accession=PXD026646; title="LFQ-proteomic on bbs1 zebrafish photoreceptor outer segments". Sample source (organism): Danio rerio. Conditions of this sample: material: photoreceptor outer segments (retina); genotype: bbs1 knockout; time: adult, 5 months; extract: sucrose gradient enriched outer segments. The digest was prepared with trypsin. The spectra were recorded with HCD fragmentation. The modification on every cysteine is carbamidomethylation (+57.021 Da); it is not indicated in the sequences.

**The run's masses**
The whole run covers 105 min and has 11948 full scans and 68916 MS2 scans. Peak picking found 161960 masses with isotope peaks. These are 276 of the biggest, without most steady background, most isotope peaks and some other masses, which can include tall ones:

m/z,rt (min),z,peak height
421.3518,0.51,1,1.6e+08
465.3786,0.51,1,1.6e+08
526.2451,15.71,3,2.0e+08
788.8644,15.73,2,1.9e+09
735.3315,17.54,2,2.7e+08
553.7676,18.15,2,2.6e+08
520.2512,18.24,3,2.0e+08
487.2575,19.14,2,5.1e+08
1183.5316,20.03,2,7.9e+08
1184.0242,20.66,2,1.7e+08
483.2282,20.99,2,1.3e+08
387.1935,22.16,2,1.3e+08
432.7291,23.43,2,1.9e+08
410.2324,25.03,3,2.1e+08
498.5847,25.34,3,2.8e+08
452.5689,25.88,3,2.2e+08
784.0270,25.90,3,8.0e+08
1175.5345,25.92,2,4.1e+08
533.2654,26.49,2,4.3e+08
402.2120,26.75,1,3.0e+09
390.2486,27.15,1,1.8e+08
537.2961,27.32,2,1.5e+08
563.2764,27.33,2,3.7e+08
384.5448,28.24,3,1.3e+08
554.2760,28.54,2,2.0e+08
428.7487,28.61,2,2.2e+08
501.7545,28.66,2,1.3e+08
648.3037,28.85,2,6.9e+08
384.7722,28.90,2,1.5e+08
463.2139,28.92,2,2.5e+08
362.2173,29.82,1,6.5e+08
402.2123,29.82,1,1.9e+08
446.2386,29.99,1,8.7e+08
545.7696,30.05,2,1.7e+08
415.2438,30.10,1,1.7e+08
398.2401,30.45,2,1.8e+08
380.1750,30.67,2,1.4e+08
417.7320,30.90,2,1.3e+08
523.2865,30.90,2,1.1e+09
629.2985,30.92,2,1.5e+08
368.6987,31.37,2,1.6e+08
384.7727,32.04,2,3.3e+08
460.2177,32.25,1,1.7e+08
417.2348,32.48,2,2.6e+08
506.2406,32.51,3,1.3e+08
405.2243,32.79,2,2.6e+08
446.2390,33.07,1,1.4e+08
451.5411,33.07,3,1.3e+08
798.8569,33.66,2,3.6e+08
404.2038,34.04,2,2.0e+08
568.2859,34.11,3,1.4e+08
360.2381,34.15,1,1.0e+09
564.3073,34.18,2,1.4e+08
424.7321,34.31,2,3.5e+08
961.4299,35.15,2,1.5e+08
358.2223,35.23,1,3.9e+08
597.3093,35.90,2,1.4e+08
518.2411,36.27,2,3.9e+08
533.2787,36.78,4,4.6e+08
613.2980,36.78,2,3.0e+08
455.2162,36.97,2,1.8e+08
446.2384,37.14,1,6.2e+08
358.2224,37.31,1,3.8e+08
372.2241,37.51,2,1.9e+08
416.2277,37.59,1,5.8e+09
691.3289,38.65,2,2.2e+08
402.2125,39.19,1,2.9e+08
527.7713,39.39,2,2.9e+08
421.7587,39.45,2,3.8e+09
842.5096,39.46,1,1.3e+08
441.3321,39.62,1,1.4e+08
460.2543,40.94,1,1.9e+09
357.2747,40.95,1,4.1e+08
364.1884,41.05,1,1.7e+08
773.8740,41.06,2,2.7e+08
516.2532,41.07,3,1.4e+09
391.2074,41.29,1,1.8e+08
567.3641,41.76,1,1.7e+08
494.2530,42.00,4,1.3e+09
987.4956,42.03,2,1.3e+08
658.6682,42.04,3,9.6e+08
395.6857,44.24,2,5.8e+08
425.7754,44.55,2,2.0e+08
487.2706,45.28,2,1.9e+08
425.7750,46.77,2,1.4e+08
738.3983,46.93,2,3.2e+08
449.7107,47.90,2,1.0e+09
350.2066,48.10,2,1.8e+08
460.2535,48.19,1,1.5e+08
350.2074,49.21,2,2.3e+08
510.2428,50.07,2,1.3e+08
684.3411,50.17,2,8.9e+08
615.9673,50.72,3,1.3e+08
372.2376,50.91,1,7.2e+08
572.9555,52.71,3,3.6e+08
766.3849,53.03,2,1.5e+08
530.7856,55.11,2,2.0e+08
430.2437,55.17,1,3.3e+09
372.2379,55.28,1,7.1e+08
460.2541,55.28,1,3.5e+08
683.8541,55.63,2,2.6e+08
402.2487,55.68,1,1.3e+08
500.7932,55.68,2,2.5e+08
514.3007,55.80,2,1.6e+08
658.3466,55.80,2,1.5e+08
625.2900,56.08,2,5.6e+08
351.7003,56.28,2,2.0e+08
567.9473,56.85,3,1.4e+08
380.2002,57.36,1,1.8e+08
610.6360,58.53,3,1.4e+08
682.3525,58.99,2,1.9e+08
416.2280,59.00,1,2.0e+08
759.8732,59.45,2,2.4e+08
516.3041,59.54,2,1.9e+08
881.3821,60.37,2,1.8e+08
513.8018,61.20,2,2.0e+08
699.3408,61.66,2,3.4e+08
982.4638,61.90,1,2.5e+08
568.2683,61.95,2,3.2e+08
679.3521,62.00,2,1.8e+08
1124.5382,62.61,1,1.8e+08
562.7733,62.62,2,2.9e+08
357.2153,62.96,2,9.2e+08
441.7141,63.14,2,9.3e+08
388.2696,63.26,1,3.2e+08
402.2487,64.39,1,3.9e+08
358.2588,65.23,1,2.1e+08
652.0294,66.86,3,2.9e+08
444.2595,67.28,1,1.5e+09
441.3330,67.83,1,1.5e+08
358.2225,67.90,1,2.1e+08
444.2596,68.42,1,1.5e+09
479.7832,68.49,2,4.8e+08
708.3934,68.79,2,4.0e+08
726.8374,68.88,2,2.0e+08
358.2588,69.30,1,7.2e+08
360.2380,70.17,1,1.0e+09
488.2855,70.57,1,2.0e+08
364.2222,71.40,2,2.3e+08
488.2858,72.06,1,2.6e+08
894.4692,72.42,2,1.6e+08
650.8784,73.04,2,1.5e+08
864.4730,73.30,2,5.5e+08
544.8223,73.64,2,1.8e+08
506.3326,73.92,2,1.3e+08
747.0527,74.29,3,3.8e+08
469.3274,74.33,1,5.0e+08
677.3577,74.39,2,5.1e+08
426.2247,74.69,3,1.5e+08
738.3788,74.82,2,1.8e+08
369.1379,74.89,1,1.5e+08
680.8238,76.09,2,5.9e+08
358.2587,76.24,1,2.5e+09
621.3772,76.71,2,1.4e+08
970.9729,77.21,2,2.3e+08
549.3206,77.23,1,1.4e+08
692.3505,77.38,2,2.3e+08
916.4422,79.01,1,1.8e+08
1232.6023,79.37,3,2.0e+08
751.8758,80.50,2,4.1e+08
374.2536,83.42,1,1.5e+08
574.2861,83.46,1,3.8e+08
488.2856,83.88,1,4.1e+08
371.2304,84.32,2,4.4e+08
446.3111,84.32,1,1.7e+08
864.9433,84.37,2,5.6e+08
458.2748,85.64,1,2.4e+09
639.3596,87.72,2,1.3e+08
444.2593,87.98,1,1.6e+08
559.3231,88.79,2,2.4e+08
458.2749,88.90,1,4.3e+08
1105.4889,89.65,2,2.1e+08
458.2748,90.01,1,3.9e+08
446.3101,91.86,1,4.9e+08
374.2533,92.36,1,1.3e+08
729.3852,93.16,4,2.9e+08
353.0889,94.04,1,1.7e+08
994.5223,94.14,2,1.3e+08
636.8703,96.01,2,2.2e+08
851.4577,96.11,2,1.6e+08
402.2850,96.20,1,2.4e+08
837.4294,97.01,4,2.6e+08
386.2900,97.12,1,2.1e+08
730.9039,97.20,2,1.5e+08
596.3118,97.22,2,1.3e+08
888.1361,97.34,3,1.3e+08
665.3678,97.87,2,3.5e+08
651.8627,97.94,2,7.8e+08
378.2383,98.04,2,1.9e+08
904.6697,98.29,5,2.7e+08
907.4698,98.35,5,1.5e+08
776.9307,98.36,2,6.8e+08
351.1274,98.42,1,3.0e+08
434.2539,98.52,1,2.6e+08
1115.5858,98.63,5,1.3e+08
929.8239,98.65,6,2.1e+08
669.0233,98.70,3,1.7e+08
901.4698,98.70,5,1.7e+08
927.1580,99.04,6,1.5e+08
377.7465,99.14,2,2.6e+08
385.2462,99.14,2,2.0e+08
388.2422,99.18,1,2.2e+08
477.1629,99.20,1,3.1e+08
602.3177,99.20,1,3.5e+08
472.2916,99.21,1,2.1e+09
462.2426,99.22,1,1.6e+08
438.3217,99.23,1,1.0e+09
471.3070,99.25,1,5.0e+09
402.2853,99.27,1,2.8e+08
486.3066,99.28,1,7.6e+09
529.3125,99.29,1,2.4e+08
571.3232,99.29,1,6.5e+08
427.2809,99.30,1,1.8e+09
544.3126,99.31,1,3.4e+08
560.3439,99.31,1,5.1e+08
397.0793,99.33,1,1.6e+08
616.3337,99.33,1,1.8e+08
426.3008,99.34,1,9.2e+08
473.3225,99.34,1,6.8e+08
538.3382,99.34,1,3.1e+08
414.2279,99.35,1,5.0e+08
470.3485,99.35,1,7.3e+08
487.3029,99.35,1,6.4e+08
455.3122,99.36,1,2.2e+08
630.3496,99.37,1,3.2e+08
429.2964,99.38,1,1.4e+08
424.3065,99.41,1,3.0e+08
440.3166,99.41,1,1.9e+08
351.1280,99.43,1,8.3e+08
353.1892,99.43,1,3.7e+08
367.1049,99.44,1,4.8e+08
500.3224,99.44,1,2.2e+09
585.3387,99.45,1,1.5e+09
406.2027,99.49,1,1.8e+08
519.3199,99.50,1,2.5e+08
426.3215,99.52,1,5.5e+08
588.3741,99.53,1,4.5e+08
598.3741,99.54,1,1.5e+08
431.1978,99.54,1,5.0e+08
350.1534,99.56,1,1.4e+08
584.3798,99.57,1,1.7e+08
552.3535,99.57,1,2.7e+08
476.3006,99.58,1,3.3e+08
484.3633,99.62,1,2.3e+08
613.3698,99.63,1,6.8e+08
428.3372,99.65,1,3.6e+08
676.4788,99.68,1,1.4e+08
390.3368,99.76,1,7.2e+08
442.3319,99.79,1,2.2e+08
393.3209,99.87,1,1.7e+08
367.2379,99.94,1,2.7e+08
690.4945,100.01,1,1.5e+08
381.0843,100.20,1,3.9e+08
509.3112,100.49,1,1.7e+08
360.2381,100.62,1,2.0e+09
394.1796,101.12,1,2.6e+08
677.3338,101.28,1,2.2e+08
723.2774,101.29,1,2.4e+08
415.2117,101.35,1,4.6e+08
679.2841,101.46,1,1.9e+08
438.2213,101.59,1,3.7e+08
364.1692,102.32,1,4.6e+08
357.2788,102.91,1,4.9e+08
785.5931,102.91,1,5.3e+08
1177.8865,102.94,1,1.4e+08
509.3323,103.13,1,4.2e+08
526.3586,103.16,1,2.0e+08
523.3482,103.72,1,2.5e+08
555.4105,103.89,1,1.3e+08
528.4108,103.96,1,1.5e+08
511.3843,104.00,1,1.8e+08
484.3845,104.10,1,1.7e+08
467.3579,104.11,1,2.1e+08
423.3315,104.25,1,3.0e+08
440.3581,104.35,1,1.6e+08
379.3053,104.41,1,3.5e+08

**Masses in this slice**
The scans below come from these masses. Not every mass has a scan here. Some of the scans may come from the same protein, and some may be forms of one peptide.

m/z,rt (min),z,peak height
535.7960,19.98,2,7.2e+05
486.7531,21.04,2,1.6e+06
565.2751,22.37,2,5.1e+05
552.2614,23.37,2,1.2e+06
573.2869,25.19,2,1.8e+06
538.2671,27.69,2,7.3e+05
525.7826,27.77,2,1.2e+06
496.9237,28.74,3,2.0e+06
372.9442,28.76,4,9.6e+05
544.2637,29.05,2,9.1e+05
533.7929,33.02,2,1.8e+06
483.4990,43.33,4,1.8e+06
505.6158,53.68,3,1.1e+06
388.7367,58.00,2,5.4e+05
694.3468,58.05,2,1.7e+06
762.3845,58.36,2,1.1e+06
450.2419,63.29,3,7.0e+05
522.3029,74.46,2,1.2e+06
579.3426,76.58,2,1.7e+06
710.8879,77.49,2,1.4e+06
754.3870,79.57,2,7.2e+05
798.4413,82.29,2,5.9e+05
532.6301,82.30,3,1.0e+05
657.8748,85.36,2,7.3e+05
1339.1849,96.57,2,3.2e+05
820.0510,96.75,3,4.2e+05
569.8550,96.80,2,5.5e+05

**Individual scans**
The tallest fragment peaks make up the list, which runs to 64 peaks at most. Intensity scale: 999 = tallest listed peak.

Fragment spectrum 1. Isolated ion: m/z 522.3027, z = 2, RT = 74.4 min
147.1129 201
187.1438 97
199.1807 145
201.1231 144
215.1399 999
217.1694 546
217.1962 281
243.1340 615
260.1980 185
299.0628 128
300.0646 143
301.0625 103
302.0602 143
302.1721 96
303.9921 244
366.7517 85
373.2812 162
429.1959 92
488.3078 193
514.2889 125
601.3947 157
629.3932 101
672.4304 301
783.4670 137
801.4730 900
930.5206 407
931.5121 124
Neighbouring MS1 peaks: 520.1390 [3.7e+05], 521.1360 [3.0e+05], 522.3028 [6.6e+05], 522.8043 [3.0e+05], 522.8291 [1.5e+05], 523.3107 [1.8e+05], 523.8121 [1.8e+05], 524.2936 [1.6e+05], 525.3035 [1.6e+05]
Call: LEEALDILK
Confidence in the match: almost certain, 99%
Source protein: Leucine-rich PPR motif-containing protein, mitochondrial (lrpprc, A0A8N1TT16)
Assigned peaks: 147.1129 [y1]; 260.1980 [y2]; 373.2812 [y3]; 488.3078 [y4]; 601.3947 [y5]; 672.4304 [y6]; 801.4730 [y7]; 930.5206 [y8]; 243.1340 [b2]; 783.4670 [y7-H2O]; 215.1399 [a2]; 429.1959 [internal EALD]

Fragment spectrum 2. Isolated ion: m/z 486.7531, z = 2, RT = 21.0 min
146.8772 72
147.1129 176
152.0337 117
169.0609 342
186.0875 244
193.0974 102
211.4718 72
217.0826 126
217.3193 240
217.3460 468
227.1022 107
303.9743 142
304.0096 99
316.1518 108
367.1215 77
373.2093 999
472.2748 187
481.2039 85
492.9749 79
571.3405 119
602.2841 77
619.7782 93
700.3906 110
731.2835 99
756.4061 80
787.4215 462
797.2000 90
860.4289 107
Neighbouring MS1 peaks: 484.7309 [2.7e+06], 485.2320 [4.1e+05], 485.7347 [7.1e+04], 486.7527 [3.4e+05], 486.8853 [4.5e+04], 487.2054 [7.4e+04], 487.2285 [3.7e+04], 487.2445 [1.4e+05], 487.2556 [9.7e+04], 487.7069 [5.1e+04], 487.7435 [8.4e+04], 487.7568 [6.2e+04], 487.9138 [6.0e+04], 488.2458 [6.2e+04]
Call: GQSEVVPEK
Confidence in the match: almost certain, 99%
Source protein: Leucine-rich PPR motif-containing protein, mitochondrial (lrpprc, A0A8N1TT16)
Assigned peaks: 147.1129 [y1]; 373.2093 [y3]; 472.2748 [y4]; 571.3405 [y5]; 700.3906 [y6]; 787.4215 [y7]; 186.0875 [b2]; 169.0609 [b2-NH3]; 217.0826 [internal SE]; 227.1022 [internal PE]; 316.1518 [internal SEV]

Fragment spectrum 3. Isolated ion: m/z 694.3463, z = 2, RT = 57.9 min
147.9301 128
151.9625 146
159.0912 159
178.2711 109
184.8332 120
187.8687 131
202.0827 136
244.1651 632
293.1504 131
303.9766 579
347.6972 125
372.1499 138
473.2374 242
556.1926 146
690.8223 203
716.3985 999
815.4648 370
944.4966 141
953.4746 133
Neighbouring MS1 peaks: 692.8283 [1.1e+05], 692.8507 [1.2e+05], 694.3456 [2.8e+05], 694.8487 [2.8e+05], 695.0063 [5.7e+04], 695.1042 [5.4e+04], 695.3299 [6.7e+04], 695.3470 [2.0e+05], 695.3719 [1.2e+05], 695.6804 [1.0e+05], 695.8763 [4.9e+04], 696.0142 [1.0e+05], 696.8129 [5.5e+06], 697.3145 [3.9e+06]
Call: SNNQEVPFEVPK
Confidence in the match: highly likely, 90%
Source protein: Leucine-rich PPR motif-containing protein, mitochondrial (lrpprc, A0A8N1TT16)
Assigned peaks: 244.1651 [y2]; 716.3985 [y6]; 815.4648 [y7]; 944.4966 [y8]; 202.0827 [b2]; 556.1926 [b5-NH3]; 372.1499 [internal NQE]; 473.2374 [internal EVPF]

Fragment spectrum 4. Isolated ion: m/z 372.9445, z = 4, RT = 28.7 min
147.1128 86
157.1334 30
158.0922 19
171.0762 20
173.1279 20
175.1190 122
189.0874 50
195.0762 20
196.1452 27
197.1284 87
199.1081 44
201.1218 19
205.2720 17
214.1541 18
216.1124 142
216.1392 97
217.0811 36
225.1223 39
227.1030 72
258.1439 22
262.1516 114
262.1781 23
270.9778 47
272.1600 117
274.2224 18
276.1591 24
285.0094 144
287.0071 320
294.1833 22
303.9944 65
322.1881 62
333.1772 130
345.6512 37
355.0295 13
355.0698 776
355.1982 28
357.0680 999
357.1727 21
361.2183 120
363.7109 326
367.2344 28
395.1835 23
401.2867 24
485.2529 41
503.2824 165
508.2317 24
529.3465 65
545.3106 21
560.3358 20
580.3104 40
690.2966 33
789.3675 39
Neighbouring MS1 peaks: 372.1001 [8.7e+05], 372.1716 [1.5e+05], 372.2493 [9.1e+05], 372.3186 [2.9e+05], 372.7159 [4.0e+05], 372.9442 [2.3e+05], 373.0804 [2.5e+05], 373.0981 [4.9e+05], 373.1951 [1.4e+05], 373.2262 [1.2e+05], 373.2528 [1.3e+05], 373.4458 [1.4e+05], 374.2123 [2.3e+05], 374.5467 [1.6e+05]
Call: TGHEQHVPEIVSR
Confidence in the match: highly likely, 90%
Source protein: Leucine-rich PPR motif-containing protein, mitochondrial (lrpprc, A0A8N1TT16)
Assigned peaks: 175.1190 [y1]; 262.1516 [y2]; 361.2183 [y3]; 690.2966 [b6]; 345.6512 [b6^2]; 789.3675 [b7]; 395.1835 [b7^2]; 508.2317 [b9^2]; 158.0922 [y1-NH3]

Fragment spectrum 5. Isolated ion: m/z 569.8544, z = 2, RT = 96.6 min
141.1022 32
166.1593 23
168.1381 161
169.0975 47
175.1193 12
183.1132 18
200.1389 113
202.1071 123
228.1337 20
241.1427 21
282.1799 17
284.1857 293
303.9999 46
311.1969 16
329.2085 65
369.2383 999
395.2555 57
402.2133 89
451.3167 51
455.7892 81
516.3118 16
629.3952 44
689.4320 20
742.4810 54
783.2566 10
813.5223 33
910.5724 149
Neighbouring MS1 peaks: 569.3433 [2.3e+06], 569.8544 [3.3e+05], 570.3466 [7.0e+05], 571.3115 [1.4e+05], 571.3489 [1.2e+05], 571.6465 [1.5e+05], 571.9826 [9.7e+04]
Call: NIPAIIEVLR at M+1
Confidence in the match: almost certain, 99%
Source protein: Leucine-rich PPR motif-containing protein, mitochondrial (lrpprc, A0A8N1TT16)
Assigned peaks: 175.1193 [y1]; 516.3118 [y4]; 629.3952 [y5]; 742.4810 [y6]; 813.5223 [y7]; 910.5724 [y8]; 455.7892 [y8^2]; 228.1337 [b2]; 200.1389 [a2]; 282.1799 [internal IPA]

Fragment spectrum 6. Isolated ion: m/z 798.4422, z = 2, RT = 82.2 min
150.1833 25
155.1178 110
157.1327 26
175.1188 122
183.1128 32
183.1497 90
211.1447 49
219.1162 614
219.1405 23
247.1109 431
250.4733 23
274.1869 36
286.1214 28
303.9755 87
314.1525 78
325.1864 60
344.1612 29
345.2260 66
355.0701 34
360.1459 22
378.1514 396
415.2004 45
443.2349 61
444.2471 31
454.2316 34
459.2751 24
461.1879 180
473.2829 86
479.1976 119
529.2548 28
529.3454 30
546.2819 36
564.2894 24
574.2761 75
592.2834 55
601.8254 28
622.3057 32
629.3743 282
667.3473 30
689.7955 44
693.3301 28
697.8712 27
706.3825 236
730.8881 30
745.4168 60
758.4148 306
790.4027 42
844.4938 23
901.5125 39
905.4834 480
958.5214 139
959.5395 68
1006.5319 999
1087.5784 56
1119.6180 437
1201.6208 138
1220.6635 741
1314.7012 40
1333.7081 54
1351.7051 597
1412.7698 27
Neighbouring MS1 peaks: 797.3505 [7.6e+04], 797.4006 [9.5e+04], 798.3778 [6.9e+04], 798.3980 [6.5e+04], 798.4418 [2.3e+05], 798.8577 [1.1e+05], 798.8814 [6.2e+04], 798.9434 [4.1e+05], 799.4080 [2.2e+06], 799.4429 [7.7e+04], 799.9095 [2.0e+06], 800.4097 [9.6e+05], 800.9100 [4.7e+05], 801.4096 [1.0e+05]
Call: LAPLNEGGVSELLQR
Confidence in the match: highly likely, 90%
Source protein: Leucine zipper transcription factor-like protein 1 (lztfl1, Q7ZV21)
Assigned peaks: 175.1188 [y1]; 529.3454 [y4]; 745.4168 [y6]; 844.4938 [y7]; 901.5125 [y8]; 958.5214 [y9]; 1087.5784 [y10]; 1201.6208 [y11]; 1314.7012 [y12]; 706.3825 [y13^2]; 697.8712 [y13-NH3^2]; 157.1327 [a2]
Probably co-isolated: M(ox)VMTLTFEGVQAVR/2 at m/z 799.41, with 247.1109 [b2]; 274.1869 [y2]; 345.2260 [y3]; 378.1514 [b3]; 473.2829 [y4]; 479.1976 [b4]; 592.2834 [b5]; 629.3743 [y6]; 693.3301 [b6]; 758.4148 [y7]; 905.4834 [y8]; 1006.5319 [y9]; 1119.6180 [y10]; 1220.6635 [y11]; 1351.7051 [y12]

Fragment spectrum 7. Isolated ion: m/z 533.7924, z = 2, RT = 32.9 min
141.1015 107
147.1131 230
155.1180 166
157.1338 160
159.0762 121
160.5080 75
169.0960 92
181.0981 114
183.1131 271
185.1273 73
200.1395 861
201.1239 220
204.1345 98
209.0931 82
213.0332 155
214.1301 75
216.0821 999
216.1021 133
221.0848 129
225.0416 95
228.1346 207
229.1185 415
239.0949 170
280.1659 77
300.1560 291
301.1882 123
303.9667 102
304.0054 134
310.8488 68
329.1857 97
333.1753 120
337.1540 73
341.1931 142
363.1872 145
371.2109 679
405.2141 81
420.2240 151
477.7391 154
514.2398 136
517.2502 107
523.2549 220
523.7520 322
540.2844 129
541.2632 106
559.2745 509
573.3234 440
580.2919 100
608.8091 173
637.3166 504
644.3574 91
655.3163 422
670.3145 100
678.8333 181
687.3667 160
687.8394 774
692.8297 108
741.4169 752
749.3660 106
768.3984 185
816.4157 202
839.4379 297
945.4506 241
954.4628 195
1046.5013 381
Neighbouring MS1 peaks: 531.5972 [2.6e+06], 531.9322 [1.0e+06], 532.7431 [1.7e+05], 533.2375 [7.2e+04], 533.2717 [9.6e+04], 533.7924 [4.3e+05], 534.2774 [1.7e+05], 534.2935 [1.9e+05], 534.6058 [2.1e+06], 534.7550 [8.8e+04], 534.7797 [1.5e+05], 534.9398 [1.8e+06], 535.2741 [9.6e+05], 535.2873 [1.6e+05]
Call: not identified

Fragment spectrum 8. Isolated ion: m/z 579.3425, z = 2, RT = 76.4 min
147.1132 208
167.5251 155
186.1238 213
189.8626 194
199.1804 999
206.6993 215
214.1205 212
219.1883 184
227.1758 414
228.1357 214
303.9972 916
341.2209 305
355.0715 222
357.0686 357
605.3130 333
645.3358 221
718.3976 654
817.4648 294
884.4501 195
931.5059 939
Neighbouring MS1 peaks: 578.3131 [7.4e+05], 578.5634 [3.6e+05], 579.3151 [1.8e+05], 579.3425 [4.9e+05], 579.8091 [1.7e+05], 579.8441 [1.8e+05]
Call: LINVLSIEEK
Confidence in the match: almost certain, 99%
Source protein: Leucine-rich PPR motif-containing protein, mitochondrial (lrpprc, A0A8N1TT16)
Assigned peaks: 147.1132 [y1]; 605.3130 [y5]; 718.3976 [y6]; 817.4648 [y7]; 931.5059 [y8]; 227.1758 [b2]; 341.2209 [b3]; 199.1804 [a2]; 186.1238 [internal NV-CO]; 214.1205 [internal NV]; 228.1357 [internal IN]

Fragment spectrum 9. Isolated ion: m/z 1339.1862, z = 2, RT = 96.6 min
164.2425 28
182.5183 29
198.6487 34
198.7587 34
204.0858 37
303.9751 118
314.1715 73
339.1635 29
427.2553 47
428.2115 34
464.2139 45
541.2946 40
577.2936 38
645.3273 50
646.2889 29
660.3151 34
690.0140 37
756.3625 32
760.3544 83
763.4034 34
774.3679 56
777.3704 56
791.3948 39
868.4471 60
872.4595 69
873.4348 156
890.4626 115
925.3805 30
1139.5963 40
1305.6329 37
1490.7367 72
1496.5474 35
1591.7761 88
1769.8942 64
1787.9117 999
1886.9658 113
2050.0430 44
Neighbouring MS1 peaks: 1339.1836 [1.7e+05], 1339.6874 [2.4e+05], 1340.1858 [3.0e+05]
Call: LAELNSYVPVTSYTGTLTNEYLTK
Confidence in the match: highly likely, 90%
Source protein: E1 ubiquitin-activating enzyme (uba1, A0A8M2B975)
Assigned peaks: 868.4471 [y7]; 1139.5963 [y10]; 1490.7367 [y13]; 1591.7761 [y14]; 1787.9117 [y16]; 1886.9658 [y17]; 2050.0430 [y18]; 314.1715 [b3]; 427.2553 [b4]; 541.2946 [b5]; 791.3948 [b7]; 890.4626 [b8]; 1769.8942 [y16-H2O]; 774.3679 [b7-NH3]; 872.4595 [b8-H2O]; 873.4348 [b8-NH3]; 763.4034 [a7]; 428.2115 [internal AELN]; 464.2139 [internal NSYV]

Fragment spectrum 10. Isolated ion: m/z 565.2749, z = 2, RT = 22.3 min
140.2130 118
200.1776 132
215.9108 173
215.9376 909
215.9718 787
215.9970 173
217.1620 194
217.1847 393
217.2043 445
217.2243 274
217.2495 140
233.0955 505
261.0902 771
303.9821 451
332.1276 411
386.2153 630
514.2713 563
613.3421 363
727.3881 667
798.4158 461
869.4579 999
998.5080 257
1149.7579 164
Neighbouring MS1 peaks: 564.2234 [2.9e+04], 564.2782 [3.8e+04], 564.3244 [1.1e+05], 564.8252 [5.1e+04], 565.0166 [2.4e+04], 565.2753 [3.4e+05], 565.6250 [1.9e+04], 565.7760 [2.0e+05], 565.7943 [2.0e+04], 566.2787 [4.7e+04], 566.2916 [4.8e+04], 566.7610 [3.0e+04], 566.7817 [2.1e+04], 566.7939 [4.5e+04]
Call: MEAANVQPNR
Confidence in the match: almost certain, 99%
Source protein: Leucine-rich PPR motif-containing protein, mitochondrial (lrpprc, A0A8N1TT16)
Assigned peaks: 386.2153 [y3]; 514.2713 [y4]; 613.3421 [y5]; 727.3881 [y6]; 798.4158 [y7]; 869.4579 [y8]; 998.5080 [y9]; 261.0902 [b2]; 332.1276 [b3]; 233.0955 [a2]

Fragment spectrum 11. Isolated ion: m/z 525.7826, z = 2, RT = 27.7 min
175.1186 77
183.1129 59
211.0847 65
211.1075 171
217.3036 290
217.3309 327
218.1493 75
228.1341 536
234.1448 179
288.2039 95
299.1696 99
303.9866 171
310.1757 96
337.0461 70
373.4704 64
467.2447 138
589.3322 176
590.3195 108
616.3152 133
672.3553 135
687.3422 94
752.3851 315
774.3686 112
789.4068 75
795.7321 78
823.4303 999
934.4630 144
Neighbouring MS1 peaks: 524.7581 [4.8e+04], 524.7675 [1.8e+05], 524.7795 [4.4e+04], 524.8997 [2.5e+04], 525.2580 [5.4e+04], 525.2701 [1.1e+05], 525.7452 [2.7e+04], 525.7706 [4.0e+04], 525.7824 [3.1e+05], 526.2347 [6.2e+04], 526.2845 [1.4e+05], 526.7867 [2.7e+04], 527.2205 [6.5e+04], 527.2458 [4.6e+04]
Call: VQAYSGNLAK
Confidence in the match: highly likely, 90%
Source protein: Leucine-rich PPR motif-containing protein, mitochondrial (lrpprc, A0A8N1TT16)
Assigned peaks: 218.1493 [y2]; 589.3322 [y6]; 752.3851 [y7]; 823.4303 [y8]; 228.1341 [b2]; 299.1696 [b3]; 934.4630 [y9-NH3]; 467.2447 [y9-H2O^2]; 211.1075 [b2-NH3]

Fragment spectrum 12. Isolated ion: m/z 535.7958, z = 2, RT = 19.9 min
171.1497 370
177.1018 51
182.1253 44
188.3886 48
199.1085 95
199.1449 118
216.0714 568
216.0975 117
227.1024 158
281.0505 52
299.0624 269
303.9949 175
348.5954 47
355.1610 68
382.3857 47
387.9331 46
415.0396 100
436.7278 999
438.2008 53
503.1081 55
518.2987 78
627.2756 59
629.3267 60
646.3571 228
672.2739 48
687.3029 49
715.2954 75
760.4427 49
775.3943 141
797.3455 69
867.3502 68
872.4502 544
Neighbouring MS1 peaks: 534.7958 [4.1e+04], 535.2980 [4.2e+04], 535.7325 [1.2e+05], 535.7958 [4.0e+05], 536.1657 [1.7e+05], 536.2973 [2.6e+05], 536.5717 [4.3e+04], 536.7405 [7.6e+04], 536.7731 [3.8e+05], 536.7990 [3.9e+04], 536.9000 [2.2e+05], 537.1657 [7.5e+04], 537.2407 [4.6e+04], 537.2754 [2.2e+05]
Call: VVPEQSGQVK
Confidence in the match: highly likely, 90%
Source protein: Leucine-rich PPR motif-containing protein, mitochondrial (lrpprc, A0A8N1TT16)
Assigned peaks: 518.2987 [y5]; 646.3571 [y6]; 775.3943 [y7]; 872.4502 [y8]; 436.7278 [y8^2]; 199.1449 [b2]; 629.3267 [y6-NH3]; 171.1497 [a2]; 199.1085 [internal PE-CO]; 216.0975 [internal QS]; 227.1024 [internal PE]; 355.1610 [internal PEQ]; 627.2756 [internal PEQSGQ]

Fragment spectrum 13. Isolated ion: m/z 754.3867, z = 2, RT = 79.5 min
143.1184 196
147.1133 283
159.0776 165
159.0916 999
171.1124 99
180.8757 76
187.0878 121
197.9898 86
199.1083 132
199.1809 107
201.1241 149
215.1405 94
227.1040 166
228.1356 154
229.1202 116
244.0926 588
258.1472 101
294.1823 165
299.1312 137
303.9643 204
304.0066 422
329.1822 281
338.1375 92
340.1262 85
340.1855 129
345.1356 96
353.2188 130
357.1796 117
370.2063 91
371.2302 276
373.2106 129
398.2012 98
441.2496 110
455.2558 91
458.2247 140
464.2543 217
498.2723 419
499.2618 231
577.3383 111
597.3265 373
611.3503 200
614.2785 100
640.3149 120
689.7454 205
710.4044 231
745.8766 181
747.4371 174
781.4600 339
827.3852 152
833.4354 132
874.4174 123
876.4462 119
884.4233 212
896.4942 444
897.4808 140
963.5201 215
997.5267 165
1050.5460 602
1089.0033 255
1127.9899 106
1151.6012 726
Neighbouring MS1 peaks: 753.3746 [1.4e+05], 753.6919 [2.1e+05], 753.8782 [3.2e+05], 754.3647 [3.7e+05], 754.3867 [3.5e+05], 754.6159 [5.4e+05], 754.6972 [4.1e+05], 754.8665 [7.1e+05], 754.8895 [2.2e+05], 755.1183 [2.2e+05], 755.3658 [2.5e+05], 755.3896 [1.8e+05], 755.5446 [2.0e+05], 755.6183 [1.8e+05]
Call: AGDITSSEGILSVMK
Confidence in the match: almost certain, 99%
Source protein: Leucine-rich PPR motif-containing protein, mitochondrial (lrpprc, A0A8N1TT16)
Assigned peaks: 147.1133 [y1]; 464.2543 [y4]; 577.3383 [y5]; 747.4371 [y7]; 963.5201 [y9]; 1050.5460 [y10]; 1151.6012 [y11]; 244.0926 [b3]; 357.1796 [b4]; 458.2247 [b5]; 614.2785 [b7-H2O]; 329.1822 [a4]; 745.8766 [p-NH3^2]; 371.2302 [internal GILS]

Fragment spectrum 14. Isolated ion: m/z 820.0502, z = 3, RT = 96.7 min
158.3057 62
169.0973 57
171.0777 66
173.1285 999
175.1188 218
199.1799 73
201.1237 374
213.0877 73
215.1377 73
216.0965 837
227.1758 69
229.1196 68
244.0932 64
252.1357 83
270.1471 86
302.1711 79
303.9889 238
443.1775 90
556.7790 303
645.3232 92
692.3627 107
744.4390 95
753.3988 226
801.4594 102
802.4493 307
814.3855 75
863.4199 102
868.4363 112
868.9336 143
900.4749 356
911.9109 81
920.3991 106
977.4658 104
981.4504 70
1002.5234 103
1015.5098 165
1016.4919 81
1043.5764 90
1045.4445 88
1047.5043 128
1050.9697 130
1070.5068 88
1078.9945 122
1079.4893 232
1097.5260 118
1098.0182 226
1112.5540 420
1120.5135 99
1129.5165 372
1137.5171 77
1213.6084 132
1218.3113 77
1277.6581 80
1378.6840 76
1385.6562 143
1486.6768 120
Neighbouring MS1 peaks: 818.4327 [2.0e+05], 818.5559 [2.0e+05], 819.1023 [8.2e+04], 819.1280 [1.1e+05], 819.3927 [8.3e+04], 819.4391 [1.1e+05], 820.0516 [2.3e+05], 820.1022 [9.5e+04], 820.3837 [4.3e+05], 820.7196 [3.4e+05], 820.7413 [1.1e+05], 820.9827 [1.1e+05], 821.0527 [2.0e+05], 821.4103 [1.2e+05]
Call: SLTGM(ox)LDTHTGDTPDFGNFFLR
Confidence in the match: highly likely, 90%
Source protein: Leucine-rich PPR motif-containing protein, mitochondrial (lrpprc, A0A8N1TT16)
Assigned peaks: 175.1188 [y1]; 753.3988 [y6]; 900.4749 [y7]; 1015.5098 [y8]; 1112.5540 [y9]; 556.7790 [y9^2]; 1213.6084 [y10]; 1385.6562 [y12]; 1486.6768 [y13]; 1078.9945 [y19^2]; 1129.5165 [y20^2]; 201.1237 [b2]; 302.1711 [b3]; 911.9109 [y16-NH3^2]; 1120.5135 [y20-H2O^2]; 173.1285 [a2]; 814.3855 [p-NH3^3]; 213.0877 [internal PD]; 215.1377 [internal LT]; 229.1196 [internal LD]; 1079.4893 [y19^2 M+1]

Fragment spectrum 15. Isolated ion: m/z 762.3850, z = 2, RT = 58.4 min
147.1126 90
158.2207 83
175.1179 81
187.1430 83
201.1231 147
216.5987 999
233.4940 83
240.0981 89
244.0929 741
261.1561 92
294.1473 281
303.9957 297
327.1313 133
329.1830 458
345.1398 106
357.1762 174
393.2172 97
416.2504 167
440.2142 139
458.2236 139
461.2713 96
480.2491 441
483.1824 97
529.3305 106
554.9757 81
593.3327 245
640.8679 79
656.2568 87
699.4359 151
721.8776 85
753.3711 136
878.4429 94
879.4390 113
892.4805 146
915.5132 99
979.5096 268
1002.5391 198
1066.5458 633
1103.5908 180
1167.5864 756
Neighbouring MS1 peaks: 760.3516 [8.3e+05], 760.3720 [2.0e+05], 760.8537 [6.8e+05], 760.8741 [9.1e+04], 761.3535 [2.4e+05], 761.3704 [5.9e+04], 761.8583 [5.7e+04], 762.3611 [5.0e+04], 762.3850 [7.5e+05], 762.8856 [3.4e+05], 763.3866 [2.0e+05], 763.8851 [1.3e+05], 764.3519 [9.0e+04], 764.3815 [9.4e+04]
Against scan 13, the neutral mass is about 16.00 Da heavier. The peaks in common include that scan's b3, b4, b5 and y1. Shifted by that mass: scan 13's y4 to 480.2491, y5 to 593.3327, y9 to 979.5096, y10 to 1066.5458, y11 to 1167.5864.
Call: AGDITSSEGILSVM(ox)K
Confidence in the match: almost certain, 99%
Source protein: Leucine-rich PPR motif-containing protein, mitochondrial (lrpprc, A0A8N1TT16)
Assigned peaks: 147.1126 [y1]; 294.1473 [y2]; 393.2172 [y3]; 480.2491 [y4]; 593.3327 [y5]; 892.4805 [y8]; 979.5096 [y9]; 1066.5458 [y10]; 1167.5864 [y11]; 244.0929 [b3]; 357.1762 [b4]; 458.2236 [b5]; 416.2504 [y4-CH4SO]; 529.3305 [y5-CH4SO]; 699.4359 [y7-CH4SO]; 915.5132 [y9-CH4SO]; 1002.5391 [y10-CH4SO]; 1103.5908 [y11-CH4SO]; 440.2142 [b5-H2O]; 329.1830 [a4]; 753.3711 [p-H2O^2]; 201.1231 [internal LS]

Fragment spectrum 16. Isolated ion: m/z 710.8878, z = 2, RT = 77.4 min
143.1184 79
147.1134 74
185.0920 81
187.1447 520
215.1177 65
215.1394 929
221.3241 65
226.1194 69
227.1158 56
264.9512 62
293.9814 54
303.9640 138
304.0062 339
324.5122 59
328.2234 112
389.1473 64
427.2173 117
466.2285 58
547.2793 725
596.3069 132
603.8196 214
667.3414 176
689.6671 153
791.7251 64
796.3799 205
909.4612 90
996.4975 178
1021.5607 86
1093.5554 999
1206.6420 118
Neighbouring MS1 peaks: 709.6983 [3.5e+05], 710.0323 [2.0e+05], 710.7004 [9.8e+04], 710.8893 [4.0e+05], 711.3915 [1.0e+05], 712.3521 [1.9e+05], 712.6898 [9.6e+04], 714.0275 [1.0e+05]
Call: TLLPSLEASSQFK
Confidence in the match: almost certain, 99%
Source protein: E1 ubiquitin-activating enzyme (uba1, A0A8M2B975)
Assigned peaks: 147.1134 [y1]; 596.3069 [y5]; 667.3414 [y6]; 796.3799 [y7]; 909.4612 [y8]; 996.4975 [y9]; 1093.5554 [y10]; 547.2793 [y10^2]; 1206.6420 [y11]; 603.8196 [y11^2]; 215.1394 [b2]; 328.2234 [b3]; 187.1447 [a2]; 185.0920 [internal PS]; 427.2173 [internal PSLE]

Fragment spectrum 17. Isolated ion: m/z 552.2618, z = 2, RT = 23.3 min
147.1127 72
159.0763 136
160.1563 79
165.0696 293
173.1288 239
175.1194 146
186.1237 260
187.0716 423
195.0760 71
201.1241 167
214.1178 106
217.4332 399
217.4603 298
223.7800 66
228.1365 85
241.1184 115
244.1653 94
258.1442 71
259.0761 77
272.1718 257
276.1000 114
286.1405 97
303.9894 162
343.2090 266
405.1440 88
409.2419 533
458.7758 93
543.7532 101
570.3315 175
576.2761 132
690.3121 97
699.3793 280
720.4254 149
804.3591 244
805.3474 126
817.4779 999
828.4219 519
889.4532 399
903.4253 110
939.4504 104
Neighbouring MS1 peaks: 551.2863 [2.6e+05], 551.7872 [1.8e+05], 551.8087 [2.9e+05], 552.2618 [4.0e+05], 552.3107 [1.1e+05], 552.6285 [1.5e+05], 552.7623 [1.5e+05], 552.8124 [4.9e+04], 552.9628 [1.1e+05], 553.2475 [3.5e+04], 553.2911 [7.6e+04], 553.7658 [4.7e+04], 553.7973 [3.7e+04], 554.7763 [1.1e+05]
Call: M(ox)QEENLAPR
Confidence in the match: almost certain, 99%
Source protein: Leucine-rich PPR motif-containing protein, mitochondrial (lrpprc, A0A8N1TT16)
Assigned peaks: 175.1194 [y1]; 272.1718 [y2]; 343.2090 [y3]; 570.3315 [y5]; 699.3793 [y6]; 828.4219 [y7]; 276.1000 [b2]; 405.1440 [b3]; 939.4504 [y8-NH3]; 259.0761 [b2-NH3]; 543.7532 [p-NH3^2]

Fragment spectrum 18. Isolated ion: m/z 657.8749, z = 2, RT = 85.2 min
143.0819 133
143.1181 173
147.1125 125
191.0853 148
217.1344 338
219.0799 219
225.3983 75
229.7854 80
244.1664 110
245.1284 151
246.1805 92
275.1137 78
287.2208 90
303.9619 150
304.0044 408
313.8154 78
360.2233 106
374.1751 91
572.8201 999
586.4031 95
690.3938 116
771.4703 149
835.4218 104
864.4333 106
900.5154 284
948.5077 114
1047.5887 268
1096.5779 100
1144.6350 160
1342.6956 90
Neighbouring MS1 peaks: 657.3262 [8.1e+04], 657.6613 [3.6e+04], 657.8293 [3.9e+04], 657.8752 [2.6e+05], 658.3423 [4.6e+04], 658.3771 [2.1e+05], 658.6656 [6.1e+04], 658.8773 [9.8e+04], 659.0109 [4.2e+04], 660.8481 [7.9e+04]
Call: AVPFENAILNVK
Confidence in the match: almost certain, 99%
Source protein: ADP-ribosylation factor-like protein 15a isoform X1 (arl15a, A0AC58JKB0)
Assigned peaks: 147.1125 [y1]; 246.1805 [y2]; 360.2233 [y3]; 771.4703 [y7]; 900.5154 [y8]; 1047.5887 [y9]; 1144.6350 [y10]; 572.8201 [y10^2]; 143.1181 [a2]; 217.1344 [internal PF-CO]; 245.1284 [internal PF]

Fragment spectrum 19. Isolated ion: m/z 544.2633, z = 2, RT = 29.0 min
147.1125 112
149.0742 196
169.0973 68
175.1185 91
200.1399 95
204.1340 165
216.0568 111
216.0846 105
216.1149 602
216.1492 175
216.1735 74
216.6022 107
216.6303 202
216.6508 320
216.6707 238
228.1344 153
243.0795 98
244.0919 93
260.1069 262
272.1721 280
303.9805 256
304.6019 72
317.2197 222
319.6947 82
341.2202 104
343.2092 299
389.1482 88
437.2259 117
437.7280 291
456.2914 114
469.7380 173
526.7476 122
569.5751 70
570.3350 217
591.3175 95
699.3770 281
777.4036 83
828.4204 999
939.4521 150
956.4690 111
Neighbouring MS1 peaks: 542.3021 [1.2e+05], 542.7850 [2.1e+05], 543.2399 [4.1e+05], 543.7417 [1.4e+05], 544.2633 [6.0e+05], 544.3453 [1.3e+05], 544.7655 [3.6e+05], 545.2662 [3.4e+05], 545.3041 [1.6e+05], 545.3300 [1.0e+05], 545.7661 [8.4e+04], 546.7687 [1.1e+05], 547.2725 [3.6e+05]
Compared with scan 17, this peptide measures about 16.00 Da lighter. Recurring here: that scan's y1, y2, y3, y5, y6 and y7. Moved by the same mass: scan 17's b2 to 260.1069, b3 to 389.1482.
Call: MQEENLAPR
Confidence in the match: almost certain, 99%
Source protein: Leucine-rich PPR motif-containing protein, mitochondrial (lrpprc, A0A8N1TT16)
Assigned peaks: 175.1185 [y1]; 272.1721 [y2]; 343.2092 [y3]; 456.2914 [y4]; 570.3350 [y5]; 699.3770 [y6]; 828.4204 [y7]; 956.4690 [y8]; 260.1069 [b2]; 389.1482 [b3]; 939.4521 [y8-NH3]; 469.7380 [y8-H2O^2]; 243.0795 [b2-NH3]; 169.0973 [internal AP]; 200.1399 [internal NL-CO]; 228.1344 [internal NL]; 244.0919 [internal EN]

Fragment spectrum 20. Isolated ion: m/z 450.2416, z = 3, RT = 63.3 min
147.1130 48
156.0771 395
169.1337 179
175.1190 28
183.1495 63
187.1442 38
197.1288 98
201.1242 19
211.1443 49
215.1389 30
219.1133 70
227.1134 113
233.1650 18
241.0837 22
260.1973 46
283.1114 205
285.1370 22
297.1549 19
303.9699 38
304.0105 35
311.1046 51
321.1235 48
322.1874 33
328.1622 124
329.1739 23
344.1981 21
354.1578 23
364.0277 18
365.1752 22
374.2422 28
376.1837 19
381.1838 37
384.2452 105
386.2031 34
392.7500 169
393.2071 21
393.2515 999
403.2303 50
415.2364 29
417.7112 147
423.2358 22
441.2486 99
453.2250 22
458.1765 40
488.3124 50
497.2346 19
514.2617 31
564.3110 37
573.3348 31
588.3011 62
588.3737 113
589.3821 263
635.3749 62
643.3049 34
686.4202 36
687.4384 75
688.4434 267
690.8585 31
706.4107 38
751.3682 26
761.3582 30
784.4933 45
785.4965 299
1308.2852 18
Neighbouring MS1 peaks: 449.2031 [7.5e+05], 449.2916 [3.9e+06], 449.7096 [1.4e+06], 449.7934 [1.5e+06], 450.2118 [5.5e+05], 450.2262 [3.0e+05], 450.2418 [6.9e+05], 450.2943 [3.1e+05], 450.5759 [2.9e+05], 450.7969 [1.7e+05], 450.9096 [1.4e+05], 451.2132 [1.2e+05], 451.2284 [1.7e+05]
Call: KGEAQEAFDILK
Confidence in the match: highly likely, 90%
Source protein: Leucine-rich PPR motif-containing protein, mitochondrial (lrpprc, A0A8N1TT16)
Assigned peaks: 147.1130 [y1]; 260.1973 [y2]; 187.1442 [y3^2]; 488.3124 [y4]; 635.3749 [y5]; 706.4107 [y6]; 386.2031 [b4]; 514.2617 [b5]; 643.3049 [b6]; 297.1549 [b3-H2O]; 497.2346 [b5-NH3]

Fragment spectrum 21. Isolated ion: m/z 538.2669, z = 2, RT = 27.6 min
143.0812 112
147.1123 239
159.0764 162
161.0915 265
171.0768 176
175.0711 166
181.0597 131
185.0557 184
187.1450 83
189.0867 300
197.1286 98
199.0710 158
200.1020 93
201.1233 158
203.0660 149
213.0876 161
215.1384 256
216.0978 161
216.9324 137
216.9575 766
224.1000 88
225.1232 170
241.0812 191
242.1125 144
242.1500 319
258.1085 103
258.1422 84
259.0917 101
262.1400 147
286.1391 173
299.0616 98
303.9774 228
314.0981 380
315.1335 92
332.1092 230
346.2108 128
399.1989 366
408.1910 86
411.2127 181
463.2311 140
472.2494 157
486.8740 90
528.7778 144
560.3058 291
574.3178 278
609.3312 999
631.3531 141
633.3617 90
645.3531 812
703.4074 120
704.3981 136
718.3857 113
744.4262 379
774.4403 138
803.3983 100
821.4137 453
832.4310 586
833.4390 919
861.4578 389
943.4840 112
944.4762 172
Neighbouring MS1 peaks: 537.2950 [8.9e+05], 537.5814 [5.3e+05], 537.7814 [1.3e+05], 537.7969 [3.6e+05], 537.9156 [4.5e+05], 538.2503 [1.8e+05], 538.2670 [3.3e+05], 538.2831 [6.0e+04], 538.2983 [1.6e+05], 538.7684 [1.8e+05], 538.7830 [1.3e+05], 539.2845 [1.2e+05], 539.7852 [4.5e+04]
Call: DSEVALDAQK
Confidence in the match: almost certain, 99%
Source protein: Leucine-rich PPR motif-containing protein, mitochondrial (lrpprc, A0A8N1TT16)
Assigned peaks: 147.1123 [y1]; 346.2108 [y3]; 574.3178 [y5]; 645.3531 [y6]; 744.4262 [y7]; 203.0660 [b2]; 332.1092 [b3]; 258.1422 [y2-NH3]; 943.4840 [y9-NH3]; 185.0557 [b2-H2O]; 314.0981 [b3-H2O]; 175.0711 [a2]

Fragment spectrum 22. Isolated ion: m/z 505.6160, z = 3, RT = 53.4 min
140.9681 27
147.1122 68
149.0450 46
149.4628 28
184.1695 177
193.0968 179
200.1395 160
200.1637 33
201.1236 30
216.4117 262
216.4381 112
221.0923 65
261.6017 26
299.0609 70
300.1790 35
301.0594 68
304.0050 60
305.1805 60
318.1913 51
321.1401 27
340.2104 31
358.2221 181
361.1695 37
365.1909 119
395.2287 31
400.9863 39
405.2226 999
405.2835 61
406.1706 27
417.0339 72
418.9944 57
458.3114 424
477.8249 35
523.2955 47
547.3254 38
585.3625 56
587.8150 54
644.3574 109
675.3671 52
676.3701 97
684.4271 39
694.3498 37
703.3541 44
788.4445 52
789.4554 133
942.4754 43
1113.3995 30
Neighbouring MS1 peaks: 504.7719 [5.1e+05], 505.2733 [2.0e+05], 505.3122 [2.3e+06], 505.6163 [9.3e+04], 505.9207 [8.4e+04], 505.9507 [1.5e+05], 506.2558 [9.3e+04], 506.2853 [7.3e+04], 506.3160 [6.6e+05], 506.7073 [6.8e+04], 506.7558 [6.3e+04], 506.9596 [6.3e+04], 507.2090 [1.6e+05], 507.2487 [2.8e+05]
Call: NILESHHVPELVK
Confidence in the match: highly likely, 90%
Source protein: Leucine-rich PPR motif-containing protein, mitochondrial (lrpprc, A0A8N1TT16)
Assigned peaks: 147.1122 [y1]; 585.3625 [y5]; 684.4271 [y6]; 523.2955 [y9^2]; 587.8150 [y10^2]; 644.3574 [y11^2]; 694.3498 [b6]; 200.1395 [a2]

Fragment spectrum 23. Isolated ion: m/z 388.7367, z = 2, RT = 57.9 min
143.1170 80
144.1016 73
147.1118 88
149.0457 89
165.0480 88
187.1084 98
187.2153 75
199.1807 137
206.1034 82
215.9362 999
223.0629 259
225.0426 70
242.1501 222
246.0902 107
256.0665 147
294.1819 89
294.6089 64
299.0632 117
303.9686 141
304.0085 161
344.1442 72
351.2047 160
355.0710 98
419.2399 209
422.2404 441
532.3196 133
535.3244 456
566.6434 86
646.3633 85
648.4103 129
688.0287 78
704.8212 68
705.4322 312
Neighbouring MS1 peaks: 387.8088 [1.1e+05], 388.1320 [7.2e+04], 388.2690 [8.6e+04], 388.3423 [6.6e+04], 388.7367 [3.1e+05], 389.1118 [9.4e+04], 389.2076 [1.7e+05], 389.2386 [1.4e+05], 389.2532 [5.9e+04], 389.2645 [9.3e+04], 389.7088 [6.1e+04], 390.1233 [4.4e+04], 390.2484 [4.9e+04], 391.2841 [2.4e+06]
Call: AGLIAGFK
Confidence in the match: almost certain, 99%
Source protein: Leucine-rich PPR motif-containing protein, mitochondrial (lrpprc, A0A8N1TT16)
Assigned peaks: 147.1118 [y1]; 294.1819 [y2]; 351.2047 [y3]; 422.2404 [y4]; 535.3244 [y5]; 648.4103 [y6]; 705.4322 [y7]; 242.1501 [b3]

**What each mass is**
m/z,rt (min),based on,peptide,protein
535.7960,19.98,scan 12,VVPEQSGQVK,lrpprc
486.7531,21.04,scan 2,GQSEVVPEK,lrpprc
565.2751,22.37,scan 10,MEAANVQPNR,lrpprc
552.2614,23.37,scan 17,M(ox)QEENLAPR,lrpprc
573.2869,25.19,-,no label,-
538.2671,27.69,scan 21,DSEVALDAQK,lrpprc
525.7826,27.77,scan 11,VQAYSGNLAK,lrpprc
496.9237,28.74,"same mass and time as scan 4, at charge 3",TGHEQHVPEIVSR,lrpprc
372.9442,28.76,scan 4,TGHEQHVPEIVSR,lrpprc
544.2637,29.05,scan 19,MQEENLAPR,lrpprc
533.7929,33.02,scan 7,no label,-
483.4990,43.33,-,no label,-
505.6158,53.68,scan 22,NILESHHVPELVK,lrpprc
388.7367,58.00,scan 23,AGLIAGFK,lrpprc
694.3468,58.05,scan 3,SNNQEVPFEVPK,lrpprc
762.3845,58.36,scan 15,AGDITSSEGILSVM(ox)K,lrpprc
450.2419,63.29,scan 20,KGEAQEAFDILK,lrpprc
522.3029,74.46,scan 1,LEEALDILK,lrpprc
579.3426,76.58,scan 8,LINVLSIEEK,lrpprc
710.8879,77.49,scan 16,TLLPSLEASSQFK,uba1
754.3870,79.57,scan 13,AGDITSSEGILSVMK,lrpprc
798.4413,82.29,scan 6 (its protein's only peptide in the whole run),LAPLNEGGVSELLQR,lztfl1 (rests on one peptide)
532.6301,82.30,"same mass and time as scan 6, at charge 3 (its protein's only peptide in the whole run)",LAPLNEGGVSELLQR,lztfl1 (rests on one peptide)
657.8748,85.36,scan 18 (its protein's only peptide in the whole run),AVPFENAILNVK,arl15a (rests on one peptide)
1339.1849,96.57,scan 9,LAELNSYVPVTSYTGTLTNEYLTK,uba1
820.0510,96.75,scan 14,SLTGM(ox)LDTHTGDTPDFGNFFLR,lrpprc
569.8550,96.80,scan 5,NIPAIIEVLR at M+1,lrpprc

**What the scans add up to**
- Scans 1, 2, 3, 4, 5, 8, 10, 11, 12, 13, 14, 15, 17, 19, 20, 21, 22 and 23: 16 peptides of Leucine-rich PPR motif-containing protein, mitochondrial (lrpprc, A0A8N1TT16). These scans cover residues 78-87, 207-216, 264-278, 334-346, 379-400, 476-485, 536-545, 565-572, 651-663, 712-721, 768-777, 791-799, 1008-1016, 1029-1040, 1048-1056 and 1086-1097 of its 1436 residues.
- Scans 9 and 16: 2 peptides of E1 ubiquitin-activating enzyme (uba1, A0A8M2B975). These scans cover residues 135-158 and 831-843 of its 1058 residues.